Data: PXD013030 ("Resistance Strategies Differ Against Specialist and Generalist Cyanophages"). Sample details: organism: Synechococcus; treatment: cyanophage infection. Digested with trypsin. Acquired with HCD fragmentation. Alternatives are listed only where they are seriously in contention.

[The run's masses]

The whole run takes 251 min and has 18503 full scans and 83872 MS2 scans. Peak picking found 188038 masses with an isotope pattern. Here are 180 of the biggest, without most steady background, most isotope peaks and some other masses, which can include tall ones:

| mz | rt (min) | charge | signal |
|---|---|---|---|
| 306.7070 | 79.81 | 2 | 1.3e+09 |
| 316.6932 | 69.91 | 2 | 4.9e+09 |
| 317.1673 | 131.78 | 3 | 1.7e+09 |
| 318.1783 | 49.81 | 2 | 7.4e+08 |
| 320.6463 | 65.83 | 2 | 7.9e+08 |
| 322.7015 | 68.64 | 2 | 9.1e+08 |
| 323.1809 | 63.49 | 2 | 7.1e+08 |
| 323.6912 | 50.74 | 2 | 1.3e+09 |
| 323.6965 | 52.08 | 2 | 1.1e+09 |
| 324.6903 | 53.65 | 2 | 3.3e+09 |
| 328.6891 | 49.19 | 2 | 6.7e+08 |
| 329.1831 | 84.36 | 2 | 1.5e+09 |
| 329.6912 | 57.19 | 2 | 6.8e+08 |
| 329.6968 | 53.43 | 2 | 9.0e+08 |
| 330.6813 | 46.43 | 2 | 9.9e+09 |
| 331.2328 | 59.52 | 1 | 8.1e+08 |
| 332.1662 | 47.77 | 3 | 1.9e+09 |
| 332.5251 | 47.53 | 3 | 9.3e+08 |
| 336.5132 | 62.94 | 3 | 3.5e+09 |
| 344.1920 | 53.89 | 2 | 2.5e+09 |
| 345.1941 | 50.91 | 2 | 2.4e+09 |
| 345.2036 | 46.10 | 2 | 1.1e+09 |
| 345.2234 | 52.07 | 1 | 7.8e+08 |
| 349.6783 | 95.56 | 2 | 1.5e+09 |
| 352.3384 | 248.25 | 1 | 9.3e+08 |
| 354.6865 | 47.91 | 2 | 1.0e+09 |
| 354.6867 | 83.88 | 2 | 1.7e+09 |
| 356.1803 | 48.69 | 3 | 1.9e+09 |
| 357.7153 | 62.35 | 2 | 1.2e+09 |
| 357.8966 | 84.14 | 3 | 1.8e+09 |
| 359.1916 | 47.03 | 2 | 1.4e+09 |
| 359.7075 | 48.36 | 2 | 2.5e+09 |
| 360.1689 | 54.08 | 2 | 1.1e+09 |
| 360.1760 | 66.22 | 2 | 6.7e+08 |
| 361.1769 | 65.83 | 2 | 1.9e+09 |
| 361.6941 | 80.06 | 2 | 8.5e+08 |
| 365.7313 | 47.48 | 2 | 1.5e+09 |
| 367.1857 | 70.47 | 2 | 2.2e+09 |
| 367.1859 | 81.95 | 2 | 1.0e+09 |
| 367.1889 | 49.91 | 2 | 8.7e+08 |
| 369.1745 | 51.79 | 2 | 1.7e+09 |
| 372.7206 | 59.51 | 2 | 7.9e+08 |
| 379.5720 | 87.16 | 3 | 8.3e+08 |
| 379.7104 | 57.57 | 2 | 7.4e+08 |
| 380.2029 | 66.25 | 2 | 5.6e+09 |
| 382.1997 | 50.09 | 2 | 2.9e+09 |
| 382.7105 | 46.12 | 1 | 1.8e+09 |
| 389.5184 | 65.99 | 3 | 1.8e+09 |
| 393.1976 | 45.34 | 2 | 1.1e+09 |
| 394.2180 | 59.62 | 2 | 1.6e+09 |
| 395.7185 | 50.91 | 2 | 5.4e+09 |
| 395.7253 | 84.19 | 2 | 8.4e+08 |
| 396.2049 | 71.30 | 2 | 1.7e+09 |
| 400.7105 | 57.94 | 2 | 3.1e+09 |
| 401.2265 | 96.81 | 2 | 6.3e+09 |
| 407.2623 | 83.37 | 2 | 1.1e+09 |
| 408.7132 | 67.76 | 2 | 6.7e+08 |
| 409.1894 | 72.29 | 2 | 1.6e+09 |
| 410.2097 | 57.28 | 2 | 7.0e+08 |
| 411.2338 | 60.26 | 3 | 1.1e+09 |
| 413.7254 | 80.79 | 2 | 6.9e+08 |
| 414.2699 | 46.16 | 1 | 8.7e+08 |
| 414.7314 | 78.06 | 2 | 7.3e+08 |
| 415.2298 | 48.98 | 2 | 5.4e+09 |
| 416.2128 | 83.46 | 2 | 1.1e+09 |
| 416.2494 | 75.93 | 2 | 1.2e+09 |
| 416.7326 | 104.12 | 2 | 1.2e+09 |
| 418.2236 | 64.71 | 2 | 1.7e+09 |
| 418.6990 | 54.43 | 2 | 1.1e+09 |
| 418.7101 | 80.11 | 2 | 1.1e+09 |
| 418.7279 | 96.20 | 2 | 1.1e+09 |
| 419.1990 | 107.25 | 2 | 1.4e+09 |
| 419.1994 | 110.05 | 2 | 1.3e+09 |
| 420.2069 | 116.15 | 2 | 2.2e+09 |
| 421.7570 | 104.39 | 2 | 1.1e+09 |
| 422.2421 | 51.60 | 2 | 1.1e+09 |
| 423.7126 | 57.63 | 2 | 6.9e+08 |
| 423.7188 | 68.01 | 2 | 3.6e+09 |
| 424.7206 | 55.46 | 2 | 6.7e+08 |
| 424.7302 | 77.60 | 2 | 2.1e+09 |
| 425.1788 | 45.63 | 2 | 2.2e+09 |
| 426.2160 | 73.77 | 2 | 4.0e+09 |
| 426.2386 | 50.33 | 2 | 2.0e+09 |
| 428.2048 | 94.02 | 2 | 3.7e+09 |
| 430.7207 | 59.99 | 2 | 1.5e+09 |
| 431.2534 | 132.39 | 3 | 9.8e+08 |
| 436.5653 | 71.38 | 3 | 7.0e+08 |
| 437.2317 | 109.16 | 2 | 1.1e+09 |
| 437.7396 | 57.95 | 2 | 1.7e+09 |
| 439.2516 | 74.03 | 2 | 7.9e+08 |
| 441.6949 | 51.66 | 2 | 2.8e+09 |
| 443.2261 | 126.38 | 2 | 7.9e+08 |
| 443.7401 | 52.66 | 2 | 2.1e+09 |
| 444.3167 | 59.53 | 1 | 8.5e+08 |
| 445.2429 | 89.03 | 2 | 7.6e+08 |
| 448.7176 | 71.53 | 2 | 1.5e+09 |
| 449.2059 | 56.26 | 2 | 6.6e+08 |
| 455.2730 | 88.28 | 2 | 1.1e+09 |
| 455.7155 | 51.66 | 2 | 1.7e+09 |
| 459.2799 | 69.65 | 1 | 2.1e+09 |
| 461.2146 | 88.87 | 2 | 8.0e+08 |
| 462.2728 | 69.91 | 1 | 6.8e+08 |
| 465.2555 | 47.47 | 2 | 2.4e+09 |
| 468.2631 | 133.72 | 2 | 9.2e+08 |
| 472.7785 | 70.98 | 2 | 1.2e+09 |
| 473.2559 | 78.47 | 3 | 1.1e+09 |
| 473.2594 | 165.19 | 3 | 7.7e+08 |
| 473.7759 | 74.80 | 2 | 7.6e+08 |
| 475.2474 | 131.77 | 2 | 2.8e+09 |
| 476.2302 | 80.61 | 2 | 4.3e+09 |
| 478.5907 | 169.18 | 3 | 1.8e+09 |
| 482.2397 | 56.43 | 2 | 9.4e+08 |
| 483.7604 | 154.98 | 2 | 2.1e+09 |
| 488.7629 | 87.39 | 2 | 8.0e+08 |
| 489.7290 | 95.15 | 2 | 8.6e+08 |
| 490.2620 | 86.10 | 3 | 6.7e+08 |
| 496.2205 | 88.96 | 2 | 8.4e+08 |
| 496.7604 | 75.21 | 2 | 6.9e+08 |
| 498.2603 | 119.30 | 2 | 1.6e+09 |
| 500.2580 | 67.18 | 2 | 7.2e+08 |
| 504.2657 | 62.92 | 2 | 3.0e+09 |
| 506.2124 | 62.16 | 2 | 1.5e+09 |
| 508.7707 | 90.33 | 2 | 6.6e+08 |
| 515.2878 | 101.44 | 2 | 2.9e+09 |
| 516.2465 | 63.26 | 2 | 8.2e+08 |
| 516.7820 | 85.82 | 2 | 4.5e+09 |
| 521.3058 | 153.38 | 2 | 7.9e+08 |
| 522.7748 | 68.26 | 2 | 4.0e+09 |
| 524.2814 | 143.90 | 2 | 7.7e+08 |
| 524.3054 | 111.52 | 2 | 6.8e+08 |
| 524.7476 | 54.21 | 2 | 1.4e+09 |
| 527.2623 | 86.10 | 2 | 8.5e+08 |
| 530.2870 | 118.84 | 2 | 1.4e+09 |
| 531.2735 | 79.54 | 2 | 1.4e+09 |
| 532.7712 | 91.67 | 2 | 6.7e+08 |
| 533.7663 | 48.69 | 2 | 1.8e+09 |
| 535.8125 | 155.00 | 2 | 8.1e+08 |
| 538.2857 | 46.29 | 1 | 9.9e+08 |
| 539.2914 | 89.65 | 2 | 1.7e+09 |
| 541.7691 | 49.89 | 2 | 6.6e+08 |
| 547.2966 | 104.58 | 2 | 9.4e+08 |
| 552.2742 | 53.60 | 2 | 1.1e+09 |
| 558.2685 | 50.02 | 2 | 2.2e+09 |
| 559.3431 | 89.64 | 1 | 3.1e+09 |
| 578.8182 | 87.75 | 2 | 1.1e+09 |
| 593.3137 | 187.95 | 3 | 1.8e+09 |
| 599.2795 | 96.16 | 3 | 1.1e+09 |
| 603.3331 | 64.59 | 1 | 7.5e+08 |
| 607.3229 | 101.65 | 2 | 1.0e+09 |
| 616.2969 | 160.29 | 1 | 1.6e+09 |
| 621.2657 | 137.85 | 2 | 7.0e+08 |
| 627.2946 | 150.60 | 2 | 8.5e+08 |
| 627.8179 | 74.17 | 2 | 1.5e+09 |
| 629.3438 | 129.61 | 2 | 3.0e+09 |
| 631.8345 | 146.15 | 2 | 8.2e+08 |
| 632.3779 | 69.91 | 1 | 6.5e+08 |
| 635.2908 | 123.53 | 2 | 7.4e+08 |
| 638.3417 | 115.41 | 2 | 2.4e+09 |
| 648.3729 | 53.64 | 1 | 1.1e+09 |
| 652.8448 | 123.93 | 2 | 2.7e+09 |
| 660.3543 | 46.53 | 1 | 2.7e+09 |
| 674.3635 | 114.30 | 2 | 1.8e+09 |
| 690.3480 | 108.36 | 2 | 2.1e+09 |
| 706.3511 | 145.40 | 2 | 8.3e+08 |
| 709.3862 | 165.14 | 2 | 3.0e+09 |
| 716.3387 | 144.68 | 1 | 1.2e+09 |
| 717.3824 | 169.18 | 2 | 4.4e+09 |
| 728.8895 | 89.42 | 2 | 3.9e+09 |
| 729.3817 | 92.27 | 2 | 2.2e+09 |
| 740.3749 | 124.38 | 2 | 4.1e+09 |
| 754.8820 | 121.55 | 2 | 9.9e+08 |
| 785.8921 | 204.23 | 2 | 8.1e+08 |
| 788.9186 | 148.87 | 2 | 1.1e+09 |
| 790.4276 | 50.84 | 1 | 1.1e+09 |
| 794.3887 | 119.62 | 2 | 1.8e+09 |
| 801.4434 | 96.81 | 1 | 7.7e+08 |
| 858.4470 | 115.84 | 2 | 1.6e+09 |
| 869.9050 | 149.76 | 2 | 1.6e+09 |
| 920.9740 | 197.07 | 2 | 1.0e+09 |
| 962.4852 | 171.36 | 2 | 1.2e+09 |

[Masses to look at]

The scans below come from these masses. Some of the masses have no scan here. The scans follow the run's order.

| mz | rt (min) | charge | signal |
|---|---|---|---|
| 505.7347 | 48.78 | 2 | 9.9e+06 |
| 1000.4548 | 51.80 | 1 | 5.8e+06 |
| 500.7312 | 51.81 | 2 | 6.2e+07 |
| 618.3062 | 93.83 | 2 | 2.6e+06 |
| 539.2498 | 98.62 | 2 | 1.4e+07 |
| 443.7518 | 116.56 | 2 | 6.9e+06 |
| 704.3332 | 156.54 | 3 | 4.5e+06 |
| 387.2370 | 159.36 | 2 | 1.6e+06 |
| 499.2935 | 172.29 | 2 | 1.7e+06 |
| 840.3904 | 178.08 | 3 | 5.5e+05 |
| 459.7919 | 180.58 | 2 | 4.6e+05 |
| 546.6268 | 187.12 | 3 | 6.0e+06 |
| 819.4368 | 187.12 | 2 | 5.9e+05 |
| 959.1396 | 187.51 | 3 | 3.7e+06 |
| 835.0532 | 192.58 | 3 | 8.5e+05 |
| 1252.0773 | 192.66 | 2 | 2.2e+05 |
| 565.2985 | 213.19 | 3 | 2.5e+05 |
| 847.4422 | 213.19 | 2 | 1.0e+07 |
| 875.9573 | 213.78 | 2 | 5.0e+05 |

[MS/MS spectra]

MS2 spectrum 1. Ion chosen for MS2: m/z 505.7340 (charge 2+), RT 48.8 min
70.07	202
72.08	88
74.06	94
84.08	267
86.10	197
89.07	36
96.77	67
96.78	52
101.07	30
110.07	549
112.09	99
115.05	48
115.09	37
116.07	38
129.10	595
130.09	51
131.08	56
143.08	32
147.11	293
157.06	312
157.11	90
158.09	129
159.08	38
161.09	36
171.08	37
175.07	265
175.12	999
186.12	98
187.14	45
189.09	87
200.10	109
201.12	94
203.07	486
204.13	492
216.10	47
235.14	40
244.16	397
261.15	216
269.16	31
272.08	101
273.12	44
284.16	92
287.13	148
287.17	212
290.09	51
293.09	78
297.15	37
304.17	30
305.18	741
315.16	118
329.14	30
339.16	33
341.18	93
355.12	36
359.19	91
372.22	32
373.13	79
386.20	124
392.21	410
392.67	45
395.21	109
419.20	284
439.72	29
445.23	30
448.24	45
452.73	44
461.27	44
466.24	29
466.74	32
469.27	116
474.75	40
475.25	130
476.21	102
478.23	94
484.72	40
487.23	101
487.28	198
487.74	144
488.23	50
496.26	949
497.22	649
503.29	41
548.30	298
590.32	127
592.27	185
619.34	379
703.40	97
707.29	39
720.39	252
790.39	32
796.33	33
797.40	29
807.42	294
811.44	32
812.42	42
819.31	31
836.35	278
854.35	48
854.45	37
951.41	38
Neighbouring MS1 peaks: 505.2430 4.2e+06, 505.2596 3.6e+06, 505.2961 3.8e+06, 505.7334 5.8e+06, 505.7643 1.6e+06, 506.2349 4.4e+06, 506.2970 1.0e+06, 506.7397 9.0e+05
Putative IDs:
- RFDSNTDR (prob. 95%)
Peak identities:
imm(T) 74.06
imm(R-NH3) 112.09
y1-H2O+ 157.11
y1-NH3+ 158.09
y1+ 175.12
y2-NH3+ 273.12
b2+ 304.17
b3+ 419.20
y4-H2O+ 487.23
b4-H2O+ 488.23
parent-NH3++ 497.22
y5+ 592.27
y6+ 707.29
b7-NH3+ 819.31
b7+ 836.35
y7+ 854.35
Likely interfering peptide: SDSTASSINK [z=2] - y1+ 147.11, b2+ 203.07, y2+ 261.15, b3+ 290.09, y4+ 461.27, y5+ 548.30, y6+ 619.34, y7+ 720.39, y8+ 807.42

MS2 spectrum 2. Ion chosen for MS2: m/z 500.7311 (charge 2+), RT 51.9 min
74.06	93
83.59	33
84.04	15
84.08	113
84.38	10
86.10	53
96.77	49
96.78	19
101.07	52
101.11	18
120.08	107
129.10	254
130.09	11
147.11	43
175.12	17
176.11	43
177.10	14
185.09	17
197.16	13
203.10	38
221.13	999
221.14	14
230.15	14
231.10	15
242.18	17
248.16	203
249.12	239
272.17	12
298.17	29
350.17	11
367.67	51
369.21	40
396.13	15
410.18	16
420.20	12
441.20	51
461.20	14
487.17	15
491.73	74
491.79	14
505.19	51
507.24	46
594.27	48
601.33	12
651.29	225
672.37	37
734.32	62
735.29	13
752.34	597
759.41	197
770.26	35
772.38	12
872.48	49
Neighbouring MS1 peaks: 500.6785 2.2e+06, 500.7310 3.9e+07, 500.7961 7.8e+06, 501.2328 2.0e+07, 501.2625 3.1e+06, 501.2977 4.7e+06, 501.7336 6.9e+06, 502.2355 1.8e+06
Putative IDs:
- TFTGSSGDTK (prob. 99%)
Peak identities:
a1+ 74.06
imm(K-NH3) 84.08
imm(K) 101.11
imm(F) 120.08
y1-H2O+ 129.10
y1-NH3+ 130.09
y1+ 147.11
a2+ 221.13
y2-H2O+ 230.15
y2+ 248.16
b2+ 249.12
b3+ 350.17
y8-H2O++ 367.67
y4+ 420.20
y9-H2O++ 441.20
parent-H2O++ 491.73
y5+ 507.24
y6+ 594.27
y7+ 651.29
y8-H2O+ 734.32
b8-H2O+ 735.29
y8+ 752.34

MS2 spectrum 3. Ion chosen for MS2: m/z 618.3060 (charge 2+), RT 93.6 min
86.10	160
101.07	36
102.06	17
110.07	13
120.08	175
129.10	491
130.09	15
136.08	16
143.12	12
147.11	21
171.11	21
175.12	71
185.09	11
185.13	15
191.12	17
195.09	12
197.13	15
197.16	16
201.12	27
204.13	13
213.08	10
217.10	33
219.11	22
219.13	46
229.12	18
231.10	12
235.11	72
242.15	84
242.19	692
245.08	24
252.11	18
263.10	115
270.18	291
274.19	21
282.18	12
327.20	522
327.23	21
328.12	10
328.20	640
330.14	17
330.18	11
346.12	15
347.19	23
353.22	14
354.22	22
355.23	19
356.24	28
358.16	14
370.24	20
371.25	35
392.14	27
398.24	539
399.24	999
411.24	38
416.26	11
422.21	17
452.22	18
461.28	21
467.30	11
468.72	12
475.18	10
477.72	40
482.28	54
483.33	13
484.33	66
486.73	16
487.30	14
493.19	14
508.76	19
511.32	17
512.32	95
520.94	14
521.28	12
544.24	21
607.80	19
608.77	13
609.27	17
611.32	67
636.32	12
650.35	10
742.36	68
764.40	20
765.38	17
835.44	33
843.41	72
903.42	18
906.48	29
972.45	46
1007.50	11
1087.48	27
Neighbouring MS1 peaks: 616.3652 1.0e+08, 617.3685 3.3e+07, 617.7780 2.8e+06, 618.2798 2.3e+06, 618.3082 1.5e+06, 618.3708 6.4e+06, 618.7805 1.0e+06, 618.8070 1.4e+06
Putative IDs:
- NSQAANYAQLR (prob. 99%)
Peak identities:
imm(L/I) 86.10
imm(Q) 101.07
imm(Y) 136.08
y1+ 175.12
b3+ 330.14
y3+ 416.26
y4+ 487.30
y5+ 650.35
y6+ 764.40
y7+ 835.44
y8+ 906.48
Likely interfering peptide: FDETMEAHVR [z=2] - b2+ 263.10, y2+ 274.19, b3+ 392.14, y3+ 411.24, y4+ 482.28, b4+ 493.19, y5+ 611.32, y6+ 742.36, y7+ 843.41, y8+ 972.45, y9+ 1087.48

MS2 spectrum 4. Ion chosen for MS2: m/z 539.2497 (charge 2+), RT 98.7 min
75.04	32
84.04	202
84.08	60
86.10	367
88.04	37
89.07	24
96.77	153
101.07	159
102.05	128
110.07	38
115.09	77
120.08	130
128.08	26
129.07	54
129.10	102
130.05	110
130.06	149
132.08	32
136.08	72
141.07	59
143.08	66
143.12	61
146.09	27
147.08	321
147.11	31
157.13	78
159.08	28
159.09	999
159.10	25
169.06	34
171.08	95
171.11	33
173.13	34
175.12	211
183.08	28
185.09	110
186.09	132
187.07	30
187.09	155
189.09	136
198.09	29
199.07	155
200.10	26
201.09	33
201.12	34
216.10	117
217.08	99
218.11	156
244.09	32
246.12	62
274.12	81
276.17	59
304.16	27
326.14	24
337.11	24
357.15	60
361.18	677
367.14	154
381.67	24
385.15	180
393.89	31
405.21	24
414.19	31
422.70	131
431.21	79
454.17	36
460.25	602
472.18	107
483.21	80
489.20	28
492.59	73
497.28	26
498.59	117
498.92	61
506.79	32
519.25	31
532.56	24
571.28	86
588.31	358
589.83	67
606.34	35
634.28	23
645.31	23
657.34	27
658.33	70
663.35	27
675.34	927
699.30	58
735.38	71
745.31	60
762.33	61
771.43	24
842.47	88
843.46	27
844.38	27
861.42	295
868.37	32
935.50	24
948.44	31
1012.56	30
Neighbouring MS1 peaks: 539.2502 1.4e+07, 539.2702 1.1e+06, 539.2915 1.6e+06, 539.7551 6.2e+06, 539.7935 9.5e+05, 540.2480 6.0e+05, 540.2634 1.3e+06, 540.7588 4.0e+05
Putative IDs:
- ESWSQVGER (prob. 99%)
Peak identities:
imm(E-H2O) 84.04
imm(Q) 101.07
a1+ 102.05
internal-GE-CO 159.08
imm(W) 159.09
internal-GE-H2O 169.06
y1+ 175.12
internal-GE 187.07
a2+ 189.09
internal-SQ-H2O 198.09
b2-H2O+ 199.07
internal-SQ 216.10
b2+ 217.08
internal-SW-CO 246.12
internal-SW 274.12
y2+ 304.16
y3+ 361.18
b3-H2O+ 385.15
y7-NH3++ 422.70
y7++ 431.21
y4+ 460.25
b4-H2O+ 472.18
y5-NH3+ 571.28
y5+ 588.31
y6+ 675.34
b6-H2O+ 699.30
y7+ 861.42
y8+ 948.44

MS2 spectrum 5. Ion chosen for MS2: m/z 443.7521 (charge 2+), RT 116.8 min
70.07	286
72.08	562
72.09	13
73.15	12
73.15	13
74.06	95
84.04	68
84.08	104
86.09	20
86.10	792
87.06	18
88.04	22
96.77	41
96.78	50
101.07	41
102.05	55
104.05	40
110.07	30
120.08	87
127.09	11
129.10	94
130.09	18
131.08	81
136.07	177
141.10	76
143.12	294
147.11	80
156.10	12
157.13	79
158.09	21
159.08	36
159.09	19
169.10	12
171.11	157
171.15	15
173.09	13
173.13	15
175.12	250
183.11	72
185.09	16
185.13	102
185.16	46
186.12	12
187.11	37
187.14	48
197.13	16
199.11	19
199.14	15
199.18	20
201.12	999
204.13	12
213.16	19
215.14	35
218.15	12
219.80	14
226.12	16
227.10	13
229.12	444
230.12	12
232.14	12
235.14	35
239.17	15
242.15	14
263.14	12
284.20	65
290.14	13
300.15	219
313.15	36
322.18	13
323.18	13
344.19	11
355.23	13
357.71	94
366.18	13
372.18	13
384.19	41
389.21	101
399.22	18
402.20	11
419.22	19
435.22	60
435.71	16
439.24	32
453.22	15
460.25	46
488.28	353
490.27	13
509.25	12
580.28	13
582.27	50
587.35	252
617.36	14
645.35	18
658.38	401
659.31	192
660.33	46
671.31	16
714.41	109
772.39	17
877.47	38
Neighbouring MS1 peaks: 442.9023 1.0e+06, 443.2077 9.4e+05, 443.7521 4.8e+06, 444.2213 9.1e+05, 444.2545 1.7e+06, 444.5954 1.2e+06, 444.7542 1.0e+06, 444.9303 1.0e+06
Putative IDs:
- DLAVVVDR (prob. 99%)
Peak identities:
imm(V) 72.08
imm(L/I) 86.10
a1+ 88.04
internal-AV-CO 143.12
internal-LA-CO 157.13
y1-NH3+ 158.09
internal-AV 171.11
internal-VV-CO 171.15
y1+ 175.12
internal-LA 185.13
internal-VV 199.14
a2+ 201.12
b2+ 229.12
internal-LAV 284.20
y2+ 290.14
b3+ 300.15
y3-NH3+ 372.18
y3+ 389.21
b4+ 399.22
y4+ 488.28
y5+ 587.35
y6+ 658.38

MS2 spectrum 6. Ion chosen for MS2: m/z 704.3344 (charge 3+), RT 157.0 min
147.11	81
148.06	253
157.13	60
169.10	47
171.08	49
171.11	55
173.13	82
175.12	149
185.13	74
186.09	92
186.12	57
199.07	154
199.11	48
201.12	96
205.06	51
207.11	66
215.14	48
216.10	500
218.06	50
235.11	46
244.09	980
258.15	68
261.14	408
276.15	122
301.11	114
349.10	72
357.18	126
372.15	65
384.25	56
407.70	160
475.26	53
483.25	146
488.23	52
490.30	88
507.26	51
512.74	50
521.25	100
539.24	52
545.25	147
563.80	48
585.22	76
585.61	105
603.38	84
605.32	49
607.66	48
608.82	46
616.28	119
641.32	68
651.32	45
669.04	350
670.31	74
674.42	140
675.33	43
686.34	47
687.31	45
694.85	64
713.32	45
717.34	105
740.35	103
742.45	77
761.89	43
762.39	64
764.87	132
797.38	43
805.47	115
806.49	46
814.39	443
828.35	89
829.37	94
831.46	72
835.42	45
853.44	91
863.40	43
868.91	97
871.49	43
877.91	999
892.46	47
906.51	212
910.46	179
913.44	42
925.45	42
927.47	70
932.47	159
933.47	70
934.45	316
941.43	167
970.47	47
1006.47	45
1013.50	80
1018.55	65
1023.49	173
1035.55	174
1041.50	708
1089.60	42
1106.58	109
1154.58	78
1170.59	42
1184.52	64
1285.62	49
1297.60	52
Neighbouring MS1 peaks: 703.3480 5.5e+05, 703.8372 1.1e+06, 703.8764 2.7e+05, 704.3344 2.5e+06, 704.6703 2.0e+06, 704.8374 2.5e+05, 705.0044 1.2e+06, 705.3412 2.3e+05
Putative IDs:
- (cam)-GELPEGWDKDLPTAGPDEK (prob. 50%)
- GE(cam)LPEGWDKDLPTAGPDEK (prob. 20%)
- something else (prob. 30%)
Too few site-determining ions to place the modification firmly.
Peak identities, assuming the first:
y1+ 147.11
internal-PT-CO 171.11
internal-PT 199.11
a2+ 216.10
b2+ 244.09
y2-H2O+ 258.15
y2+ 276.15
b3+ 357.18
y8++ 407.70
y4+ 488.23
internal-PTAGPD 539.24
y5+ 545.25
internal-PEGWD 585.22
y16+++ 585.61
internal-PEGWDK 713.32
y7+ 717.34
y14++ 764.87
y8+ 814.39
y16-H2O++ 868.91
y16++ 877.91
y17-H2O++ 925.45
y9+ 927.47
y17++ 934.45
y11+ 1170.59
b10+ 1184.52
y12+ 1285.62
b11+ 1297.60

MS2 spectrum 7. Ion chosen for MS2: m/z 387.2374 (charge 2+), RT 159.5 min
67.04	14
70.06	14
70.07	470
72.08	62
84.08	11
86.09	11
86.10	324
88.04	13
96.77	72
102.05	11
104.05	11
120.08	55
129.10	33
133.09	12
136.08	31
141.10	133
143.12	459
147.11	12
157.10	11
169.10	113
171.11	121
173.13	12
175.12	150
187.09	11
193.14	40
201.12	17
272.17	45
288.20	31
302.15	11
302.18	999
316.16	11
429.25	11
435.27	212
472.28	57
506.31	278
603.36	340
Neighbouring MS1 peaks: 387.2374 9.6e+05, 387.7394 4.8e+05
Putative IDs:
- GLPAFLR (prob. 98%)
Peak identities:
imm(P) 70.07
imm(L/I) 86.10
imm(F) 120.08
internal-PA-CO 141.10
a2+ 143.12
internal-PA 169.10
b2+ 171.11
y1+ 175.12
y2+ 288.20
y5++ 302.18
internal-PAF 316.16
internal-LPAF 429.25
y3+ 435.27
y4+ 506.31
y5+ 603.36

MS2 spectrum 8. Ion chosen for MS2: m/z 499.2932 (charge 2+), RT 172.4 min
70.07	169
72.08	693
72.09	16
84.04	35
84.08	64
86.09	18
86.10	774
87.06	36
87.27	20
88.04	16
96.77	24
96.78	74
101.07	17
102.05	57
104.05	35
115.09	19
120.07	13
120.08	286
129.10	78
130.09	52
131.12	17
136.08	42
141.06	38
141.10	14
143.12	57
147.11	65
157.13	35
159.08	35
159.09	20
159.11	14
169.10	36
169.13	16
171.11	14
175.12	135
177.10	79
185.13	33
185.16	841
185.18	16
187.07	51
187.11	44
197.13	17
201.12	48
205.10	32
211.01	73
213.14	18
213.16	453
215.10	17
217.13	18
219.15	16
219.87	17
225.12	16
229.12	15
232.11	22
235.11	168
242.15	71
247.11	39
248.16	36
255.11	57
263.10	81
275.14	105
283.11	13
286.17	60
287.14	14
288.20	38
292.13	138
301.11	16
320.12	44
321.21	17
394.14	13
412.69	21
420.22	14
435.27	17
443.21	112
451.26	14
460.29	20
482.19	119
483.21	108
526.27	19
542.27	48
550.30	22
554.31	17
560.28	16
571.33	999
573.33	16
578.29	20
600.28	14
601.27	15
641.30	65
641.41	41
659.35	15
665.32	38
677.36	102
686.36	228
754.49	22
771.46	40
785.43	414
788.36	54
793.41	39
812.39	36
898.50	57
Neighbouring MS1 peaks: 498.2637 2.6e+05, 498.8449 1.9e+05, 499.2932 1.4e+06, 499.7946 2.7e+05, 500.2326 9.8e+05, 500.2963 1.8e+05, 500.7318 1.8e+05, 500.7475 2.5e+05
Putative IDs:
- VLVDPWLR (prob. 99%)
Peak identities:
imm(P) 70.07
imm(V) 72.08
imm(L/I) 86.10
imm(D) 88.04
imm(W) 159.09
y1+ 175.12
a2+ 185.16
internal-VD-CO 187.11
b2+ 213.16
internal-VD 215.10
y4++ 286.17
y2+ 288.20
y4-NH3+ 554.31
y4+ 571.33
y5+ 686.36
y6+ 785.43
y7+ 898.50

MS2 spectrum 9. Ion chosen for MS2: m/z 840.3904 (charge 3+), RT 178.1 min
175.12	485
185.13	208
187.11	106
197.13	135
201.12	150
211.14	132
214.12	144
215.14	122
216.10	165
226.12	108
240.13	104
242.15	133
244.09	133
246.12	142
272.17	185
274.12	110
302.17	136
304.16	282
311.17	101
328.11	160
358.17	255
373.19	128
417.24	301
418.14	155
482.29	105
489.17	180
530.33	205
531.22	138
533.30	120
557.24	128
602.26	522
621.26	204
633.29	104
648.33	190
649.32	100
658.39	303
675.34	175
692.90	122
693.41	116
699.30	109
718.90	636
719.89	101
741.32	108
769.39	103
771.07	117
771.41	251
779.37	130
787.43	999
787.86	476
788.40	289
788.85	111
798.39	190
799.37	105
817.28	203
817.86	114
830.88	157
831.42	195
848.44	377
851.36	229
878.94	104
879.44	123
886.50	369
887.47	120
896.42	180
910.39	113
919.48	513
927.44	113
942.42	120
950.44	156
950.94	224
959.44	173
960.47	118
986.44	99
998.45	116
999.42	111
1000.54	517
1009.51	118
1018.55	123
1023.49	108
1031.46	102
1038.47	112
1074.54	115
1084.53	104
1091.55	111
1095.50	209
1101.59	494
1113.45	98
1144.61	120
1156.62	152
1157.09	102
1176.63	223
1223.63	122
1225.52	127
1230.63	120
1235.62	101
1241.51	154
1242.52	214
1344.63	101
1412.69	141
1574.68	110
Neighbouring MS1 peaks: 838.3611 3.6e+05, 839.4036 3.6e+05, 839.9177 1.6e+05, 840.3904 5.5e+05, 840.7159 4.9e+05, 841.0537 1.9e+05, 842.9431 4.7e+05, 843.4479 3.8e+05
Putative IDs:
- LAGC(cam)EAPVM(ox)DDNETNVEQLLER (prob. 90%)
Peak identities:
y1+ 175.12
b2+ 185.13
b3+ 242.15
y2+ 304.16
y3+ 417.24
internal-AGC(cam)E 418.14
y4+ 530.33
b5+ 531.22
b6+ 602.26
y5+ 658.39
b7+ 699.30
y6+ 787.43
y13++ 787.86
b8+ 798.39
y7+ 886.50
y16-CH4SO++ 927.44
y16-H2O++ 950.44
y16-NH3++ 950.94
y16++ 959.44
y17-NH3++ 986.44
y8+ 1000.54
y9+ 1101.59
y10+ 1230.63

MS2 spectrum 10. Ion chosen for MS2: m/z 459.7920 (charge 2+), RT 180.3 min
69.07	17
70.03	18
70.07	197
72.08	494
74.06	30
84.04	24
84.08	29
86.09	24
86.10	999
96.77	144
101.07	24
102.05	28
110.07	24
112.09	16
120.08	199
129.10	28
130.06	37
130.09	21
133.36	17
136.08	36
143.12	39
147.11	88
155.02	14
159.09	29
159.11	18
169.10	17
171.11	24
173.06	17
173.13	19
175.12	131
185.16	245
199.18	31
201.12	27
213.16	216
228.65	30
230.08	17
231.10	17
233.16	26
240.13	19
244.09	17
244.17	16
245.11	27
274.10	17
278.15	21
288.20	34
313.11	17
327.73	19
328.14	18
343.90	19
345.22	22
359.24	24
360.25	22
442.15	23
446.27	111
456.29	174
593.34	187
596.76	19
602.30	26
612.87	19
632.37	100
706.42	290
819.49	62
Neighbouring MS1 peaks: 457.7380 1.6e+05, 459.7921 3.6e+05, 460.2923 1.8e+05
Putative IDs:
- VLLFASLR (prob. 75%)
- something else (prob. 25%)
Peak identities:
imm(V) 72.08
imm(L/I) 86.10
imm(R-NH3) 112.09
imm(F) 120.08
internal-SL-CO 173.13
y1+ 175.12
a2+ 185.16
internal-SL 201.12
b2+ 213.16
y2+ 288.20
y4+ 446.27
y5+ 593.34
y6+ 706.42

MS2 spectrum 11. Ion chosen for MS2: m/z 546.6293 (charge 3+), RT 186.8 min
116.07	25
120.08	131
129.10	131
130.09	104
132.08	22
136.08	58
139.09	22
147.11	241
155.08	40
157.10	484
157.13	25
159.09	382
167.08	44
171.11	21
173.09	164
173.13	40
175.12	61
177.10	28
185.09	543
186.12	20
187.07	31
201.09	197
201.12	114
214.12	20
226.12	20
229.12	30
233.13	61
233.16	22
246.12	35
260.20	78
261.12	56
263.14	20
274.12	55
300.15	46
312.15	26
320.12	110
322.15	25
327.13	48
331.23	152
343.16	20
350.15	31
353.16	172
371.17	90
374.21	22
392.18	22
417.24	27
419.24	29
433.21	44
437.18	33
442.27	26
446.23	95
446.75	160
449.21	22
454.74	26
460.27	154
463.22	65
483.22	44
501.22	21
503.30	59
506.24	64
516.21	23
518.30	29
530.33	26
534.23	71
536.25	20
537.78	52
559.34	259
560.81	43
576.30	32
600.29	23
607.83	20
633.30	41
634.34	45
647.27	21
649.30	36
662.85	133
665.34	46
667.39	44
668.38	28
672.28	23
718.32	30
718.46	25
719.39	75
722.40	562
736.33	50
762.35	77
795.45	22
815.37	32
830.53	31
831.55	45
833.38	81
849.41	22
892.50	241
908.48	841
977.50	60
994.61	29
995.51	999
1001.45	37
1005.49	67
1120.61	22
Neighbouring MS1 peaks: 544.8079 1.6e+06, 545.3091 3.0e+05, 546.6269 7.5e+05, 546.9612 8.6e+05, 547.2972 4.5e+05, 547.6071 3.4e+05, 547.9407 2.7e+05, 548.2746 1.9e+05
Putative IDs:
- AELGFDLPQHILER (prob. 90%)
Peak identities:
imm(F) 120.08
a2+ 173.09
y1+ 175.12
b2+ 201.09
y3+ 417.24
y7++ 446.75
y8++ 503.30
y4+ 530.33
y9++ 560.81
y10++ 634.34
y11++ 662.85
y5+ 667.39
y12++ 719.39
y6+ 795.45
y7+ 892.50
y9+ 1120.61

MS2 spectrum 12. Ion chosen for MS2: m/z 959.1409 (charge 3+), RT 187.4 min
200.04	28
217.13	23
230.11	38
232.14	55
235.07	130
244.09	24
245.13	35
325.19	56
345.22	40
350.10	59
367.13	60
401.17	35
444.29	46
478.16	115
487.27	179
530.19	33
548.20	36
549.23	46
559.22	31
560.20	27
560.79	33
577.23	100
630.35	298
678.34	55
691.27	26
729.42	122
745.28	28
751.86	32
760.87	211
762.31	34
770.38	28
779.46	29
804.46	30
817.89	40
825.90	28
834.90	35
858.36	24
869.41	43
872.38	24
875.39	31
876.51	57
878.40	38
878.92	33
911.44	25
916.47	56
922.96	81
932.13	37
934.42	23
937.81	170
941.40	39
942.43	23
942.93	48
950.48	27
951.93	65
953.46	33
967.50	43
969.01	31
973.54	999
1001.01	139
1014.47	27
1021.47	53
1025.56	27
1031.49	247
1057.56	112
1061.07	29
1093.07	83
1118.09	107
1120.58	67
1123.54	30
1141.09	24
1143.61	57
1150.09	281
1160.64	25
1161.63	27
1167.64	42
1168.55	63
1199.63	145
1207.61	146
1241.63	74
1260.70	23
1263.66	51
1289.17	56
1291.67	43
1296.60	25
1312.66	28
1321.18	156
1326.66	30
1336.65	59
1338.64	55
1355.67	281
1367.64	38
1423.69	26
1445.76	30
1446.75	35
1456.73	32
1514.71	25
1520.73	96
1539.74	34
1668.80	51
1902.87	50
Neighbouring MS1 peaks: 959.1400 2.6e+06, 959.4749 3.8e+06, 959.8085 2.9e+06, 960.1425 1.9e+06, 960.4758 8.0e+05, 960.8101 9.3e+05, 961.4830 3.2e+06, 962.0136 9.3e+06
Putative IDs:
- SM(ox)DQVNALRPLNPSESM(ox)PFVGEVLGR (prob. 99%)
Peak identities:
internal-PF-CO 217.13
y2+ 232.14
b2+ 235.07
internal-DQ 244.09
internal-PF 245.13
internal-PLN 325.19
y3+ 345.22
b3+ 350.10
internal-PSES 401.17
y4+ 444.29
b4+ 478.16
y9++ 487.27
internal-PSESM(ox) 548.20
a5+ 549.23
b5-H2O+ 559.22
b5-NH3+ 560.20
y10++ 560.79
b5+ 577.23
y6+ 630.35
b12++ 678.34
b6+ 691.27
y7+ 729.42
b7-NH3+ 745.28
y14-H2O++ 751.86
y14++ 760.87
b7+ 762.31
b14++ 770.38
y15++ 817.89
b15-H2O++ 825.90
b15++ 834.90
b8-NH3+ 858.36
b16-H2O++ 869.41
b8+ 875.39
y17++ 922.96
parent-CH4SO+++ 937.81
b17-H2O++ 942.93
b17++ 951.93
parent-NH3+++ 953.46
b9-CH4SO+ 967.50
y18-CH4SO++ 969.01
y9+ 973.54
y18++ 1001.01
b9-NH3+ 1014.47
y19-CH4SO++ 1025.56
b9+ 1031.49
y19++ 1057.56
y20-CH4SO++ 1061.07
y20++ 1093.07
y21-CH4SO++ 1118.09
y10+ 1120.58
b20++ 1123.54
y21-H2O++ 1141.09
y11-CH4SO+ 1143.61
y21++ 1150.09
y22++ 1199.63
y11+ 1207.61
b11+ 1241.63
y23++ 1263.66
y24-CH4SO++ 1289.17
b12-CH4SO+ 1291.67
y24-NH3++ 1312.66
y24++ 1321.18
y12+ 1336.65
b12-NH3+ 1338.64
b12+ 1355.67
y13+ 1423.69
y14-CH4SO+ 1456.73
y14+ 1520.73
b15+ 1668.80
b17+ 1902.87

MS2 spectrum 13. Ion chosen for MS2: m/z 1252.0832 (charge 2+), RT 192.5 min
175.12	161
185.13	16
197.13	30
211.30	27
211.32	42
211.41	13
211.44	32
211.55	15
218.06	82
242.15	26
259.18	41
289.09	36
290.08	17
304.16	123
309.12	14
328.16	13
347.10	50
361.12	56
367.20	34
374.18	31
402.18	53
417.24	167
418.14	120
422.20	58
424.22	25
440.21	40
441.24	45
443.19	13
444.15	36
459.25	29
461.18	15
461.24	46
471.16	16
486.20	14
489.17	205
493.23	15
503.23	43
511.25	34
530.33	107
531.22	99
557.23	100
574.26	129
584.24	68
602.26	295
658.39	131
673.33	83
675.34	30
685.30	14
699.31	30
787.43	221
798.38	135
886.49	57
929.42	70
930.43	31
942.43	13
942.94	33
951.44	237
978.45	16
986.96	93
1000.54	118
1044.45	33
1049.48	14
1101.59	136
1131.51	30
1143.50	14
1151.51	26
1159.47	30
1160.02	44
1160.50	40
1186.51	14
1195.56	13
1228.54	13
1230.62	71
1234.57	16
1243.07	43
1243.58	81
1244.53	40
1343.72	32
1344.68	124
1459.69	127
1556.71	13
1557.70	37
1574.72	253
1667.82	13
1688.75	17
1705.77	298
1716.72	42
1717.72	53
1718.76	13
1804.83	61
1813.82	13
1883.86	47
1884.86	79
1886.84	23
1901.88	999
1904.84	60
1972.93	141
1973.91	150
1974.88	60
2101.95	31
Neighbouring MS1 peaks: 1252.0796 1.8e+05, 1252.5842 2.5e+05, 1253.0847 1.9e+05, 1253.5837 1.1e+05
Relative to scan 9, the neutral mass is about 16.00 Da lighter. Shared peaks include scan 9's y3+, y4+, y5+, y6+, y7+, y8+, y9+ and y10+. Shifted by that mass, divided by the ion's charge: that scan's y16++ to 951.44.
Putative IDs:
- LAGC(cam)EAPVMDDNETNVEQLLER (prob. 90%)
Peak identities:
y1+ 175.12
b2+ 185.13
internal-PV 197.13
internal-GC(cam) 218.06
b3+ 242.15
internal-AGC(cam) 289.09
internal-C(cam)E 290.08
y2+ 304.16
internal-GC(cam)E 347.10
internal-C(cam)EA 361.12
a4+ 374.18
b4+ 402.18
y3+ 417.24
internal-AGC(cam)E 418.14
a5+ 503.23
y4+ 530.33
b5+ 531.22
a6+ 574.26
b6-H2O+ 584.24
b6+ 602.26
y5+ 658.39
b7+ 699.31
y6+ 787.43
b8+ 798.38
y7+ 886.49
b9+ 929.42
y16-NH3++ 942.94
y16++ 951.44
y17-NH3++ 978.45
y17++ 986.96
y8+ 1000.54
b10+ 1044.45
y9+ 1101.59
y19++ 1131.51
y20-NH3++ 1151.51
b11+ 1159.47
y20++ 1160.02
y10+ 1230.62
parent-H2O++ 1243.07
parent-H2O++ isotope 1243.58
y12+ 1459.69
y13-H2O+ 1556.71
y13-NH3+ 1557.70
y13+ 1574.72
y14-NH3+ 1688.75
y14+ 1705.77
b16+ 1716.72
b16+ isotope 1717.72
y15+ 1804.83
y16-H2O+ 1883.86
y16-NH3+ 1884.86
y16+ 1901.88
y17+ 1972.93
y18+ 2101.95

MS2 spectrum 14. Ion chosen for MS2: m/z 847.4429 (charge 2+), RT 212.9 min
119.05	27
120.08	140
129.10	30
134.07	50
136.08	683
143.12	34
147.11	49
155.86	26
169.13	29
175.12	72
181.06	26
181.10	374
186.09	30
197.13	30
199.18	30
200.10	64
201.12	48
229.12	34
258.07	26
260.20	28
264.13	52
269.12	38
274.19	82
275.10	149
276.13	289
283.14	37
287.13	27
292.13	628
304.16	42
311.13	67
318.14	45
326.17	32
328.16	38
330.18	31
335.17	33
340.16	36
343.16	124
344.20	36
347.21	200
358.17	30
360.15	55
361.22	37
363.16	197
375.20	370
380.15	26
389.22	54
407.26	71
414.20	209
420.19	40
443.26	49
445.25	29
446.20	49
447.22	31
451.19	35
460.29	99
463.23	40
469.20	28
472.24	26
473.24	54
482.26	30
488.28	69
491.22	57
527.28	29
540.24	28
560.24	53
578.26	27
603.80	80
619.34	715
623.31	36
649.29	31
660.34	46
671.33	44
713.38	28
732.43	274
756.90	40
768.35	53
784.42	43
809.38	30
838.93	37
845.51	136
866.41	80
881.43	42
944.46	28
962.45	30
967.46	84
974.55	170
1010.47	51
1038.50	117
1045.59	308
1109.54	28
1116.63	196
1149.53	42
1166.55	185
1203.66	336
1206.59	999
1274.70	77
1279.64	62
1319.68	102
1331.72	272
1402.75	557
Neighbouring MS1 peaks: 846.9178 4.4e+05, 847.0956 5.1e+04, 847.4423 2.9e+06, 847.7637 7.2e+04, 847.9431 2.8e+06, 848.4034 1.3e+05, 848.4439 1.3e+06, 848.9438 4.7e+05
Putative IDs:
- YQAGASAAEILPDFLK (prob. 99%)
Peak identities:
imm(F) 120.08
y1-H2O+ 129.10
imm(Y) 136.08
y1+ 147.11
internal-QA 200.10
y2+ 260.20
a2+ 264.13
b2-NH3+ 275.10
internal-AGAS 287.13
b2+ 292.13
internal-LPD 326.17
internal-QAGA 328.16
a3+ 335.17
internal-PDF 360.15
b3+ 363.16
y3+ 407.26
b4+ 420.19
a5+ 463.23
internal-LPDF 473.24
b5+ 491.22
b6+ 578.26
y5+ 619.34
b7+ 649.29
y6+ 732.43
y15-H2O++ 756.90
parent-NH3++ 838.93
y7+ 845.51
b10+ 962.45
y8+ 974.55
y9+ 1045.59
y10+ 1116.63
y11+ 1203.66
y12+ 1274.70
y13+ 1331.72
y14+ 1402.75
Likely interfering peptide: DLNAIQATGWFSDVR [z=2] - y1+ 175.12, b2+ 229.12, y2+ 274.19, b3+ 343.16, b4+ 414.20, b5+ 527.28, y5+ 623.31, y7+ 866.41, y8+ 967.46, y9+ 1038.50, y10+ 1166.55, y11+ 1279.64

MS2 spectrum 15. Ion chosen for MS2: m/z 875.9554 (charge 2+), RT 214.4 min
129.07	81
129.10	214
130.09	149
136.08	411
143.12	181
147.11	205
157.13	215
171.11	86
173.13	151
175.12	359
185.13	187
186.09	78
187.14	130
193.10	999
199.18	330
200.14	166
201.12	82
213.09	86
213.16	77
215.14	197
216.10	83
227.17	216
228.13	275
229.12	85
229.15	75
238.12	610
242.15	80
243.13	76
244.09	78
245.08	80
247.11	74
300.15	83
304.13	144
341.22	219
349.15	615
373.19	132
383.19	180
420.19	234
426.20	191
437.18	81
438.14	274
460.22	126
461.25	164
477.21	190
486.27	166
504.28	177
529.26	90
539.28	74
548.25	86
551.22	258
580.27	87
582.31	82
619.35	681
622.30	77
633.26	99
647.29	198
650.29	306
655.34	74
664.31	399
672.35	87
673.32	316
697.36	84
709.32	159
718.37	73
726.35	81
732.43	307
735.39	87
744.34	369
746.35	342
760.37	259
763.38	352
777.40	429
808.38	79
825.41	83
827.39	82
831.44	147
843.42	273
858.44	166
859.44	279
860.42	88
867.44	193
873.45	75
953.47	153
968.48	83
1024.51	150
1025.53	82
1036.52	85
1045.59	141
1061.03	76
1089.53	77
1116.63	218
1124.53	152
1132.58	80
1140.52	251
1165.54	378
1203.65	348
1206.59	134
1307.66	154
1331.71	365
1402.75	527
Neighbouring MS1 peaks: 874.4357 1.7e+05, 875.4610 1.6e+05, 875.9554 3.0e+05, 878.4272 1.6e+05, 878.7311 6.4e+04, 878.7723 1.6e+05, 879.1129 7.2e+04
Against scan 14, this peptide measures about 57.03 Da heavier. Recurring here: that scan's y1+, y5+, y6+, y9+, y10+, y11+, y13+ and y14+. Shifted by that mass: scan 14's b2+ to 349.15, b3+ to 420.19, b4+ to 477.21, b5+ to 548.25.
Putative IDs:
- (cam)-YQAGASAAEILPDFLK (prob. 70%)
- something else (prob. 30%)
Peak identities:
y1-H2O+ 129.10
y1-NH3+ 130.09
imm(Y) 136.08
y1+ 147.11
a1+ 193.10
internal-GAS 216.10
b2+ 349.15
b3+ 420.19
b4+ 477.21
y4-H2O+ 504.28
b5+ 548.25
y5+ 619.35
y6+ 732.43
parent-NH3++ 867.44
y9+ 1045.59
y10+ 1116.63
b11+ 1132.58
y11+ 1203.65
y13+ 1331.71
y14+ 1402.75

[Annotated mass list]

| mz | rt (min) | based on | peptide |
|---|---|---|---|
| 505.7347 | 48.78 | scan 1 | RFDSNTDR |
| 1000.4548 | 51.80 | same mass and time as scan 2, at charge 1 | TFTGSSGDTK |
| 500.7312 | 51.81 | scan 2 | TFTGSSGDTK |
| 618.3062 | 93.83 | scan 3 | NSQAANYAQLR |
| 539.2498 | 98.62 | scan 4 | ESWSQVGER |
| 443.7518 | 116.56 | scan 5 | DLAVVVDR |
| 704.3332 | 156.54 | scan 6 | (cam)-GELPEGWDKDLPTAGPDEK (uncertain) |
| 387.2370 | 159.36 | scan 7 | GLPAFLR |
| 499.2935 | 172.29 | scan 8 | VLVDPWLR |
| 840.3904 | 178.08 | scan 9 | LAGC(cam)EAPVM(ox)DDNETNVEQLLER |
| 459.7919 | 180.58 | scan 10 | VLLFASLR (uncertain) |
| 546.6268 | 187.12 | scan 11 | AELGFDLPQHILER |
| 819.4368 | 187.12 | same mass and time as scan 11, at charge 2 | AELGFDLPQHILER |
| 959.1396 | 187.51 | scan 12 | SM(ox)DQVNALRPLNPSESM(ox)PFVGEVLGR |
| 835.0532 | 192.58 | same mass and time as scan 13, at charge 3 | LAGC(cam)EAPVMDDNETNVEQLLER |
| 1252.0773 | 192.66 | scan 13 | LAGC(cam)EAPVMDDNETNVEQLLER |
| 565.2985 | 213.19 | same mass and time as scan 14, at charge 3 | YQAGASAAEILPDFLK |
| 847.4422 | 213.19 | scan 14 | YQAGASAAEILPDFLK |
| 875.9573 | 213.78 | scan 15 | (cam)-YQAGASAAEILPDFLK (uncertain) |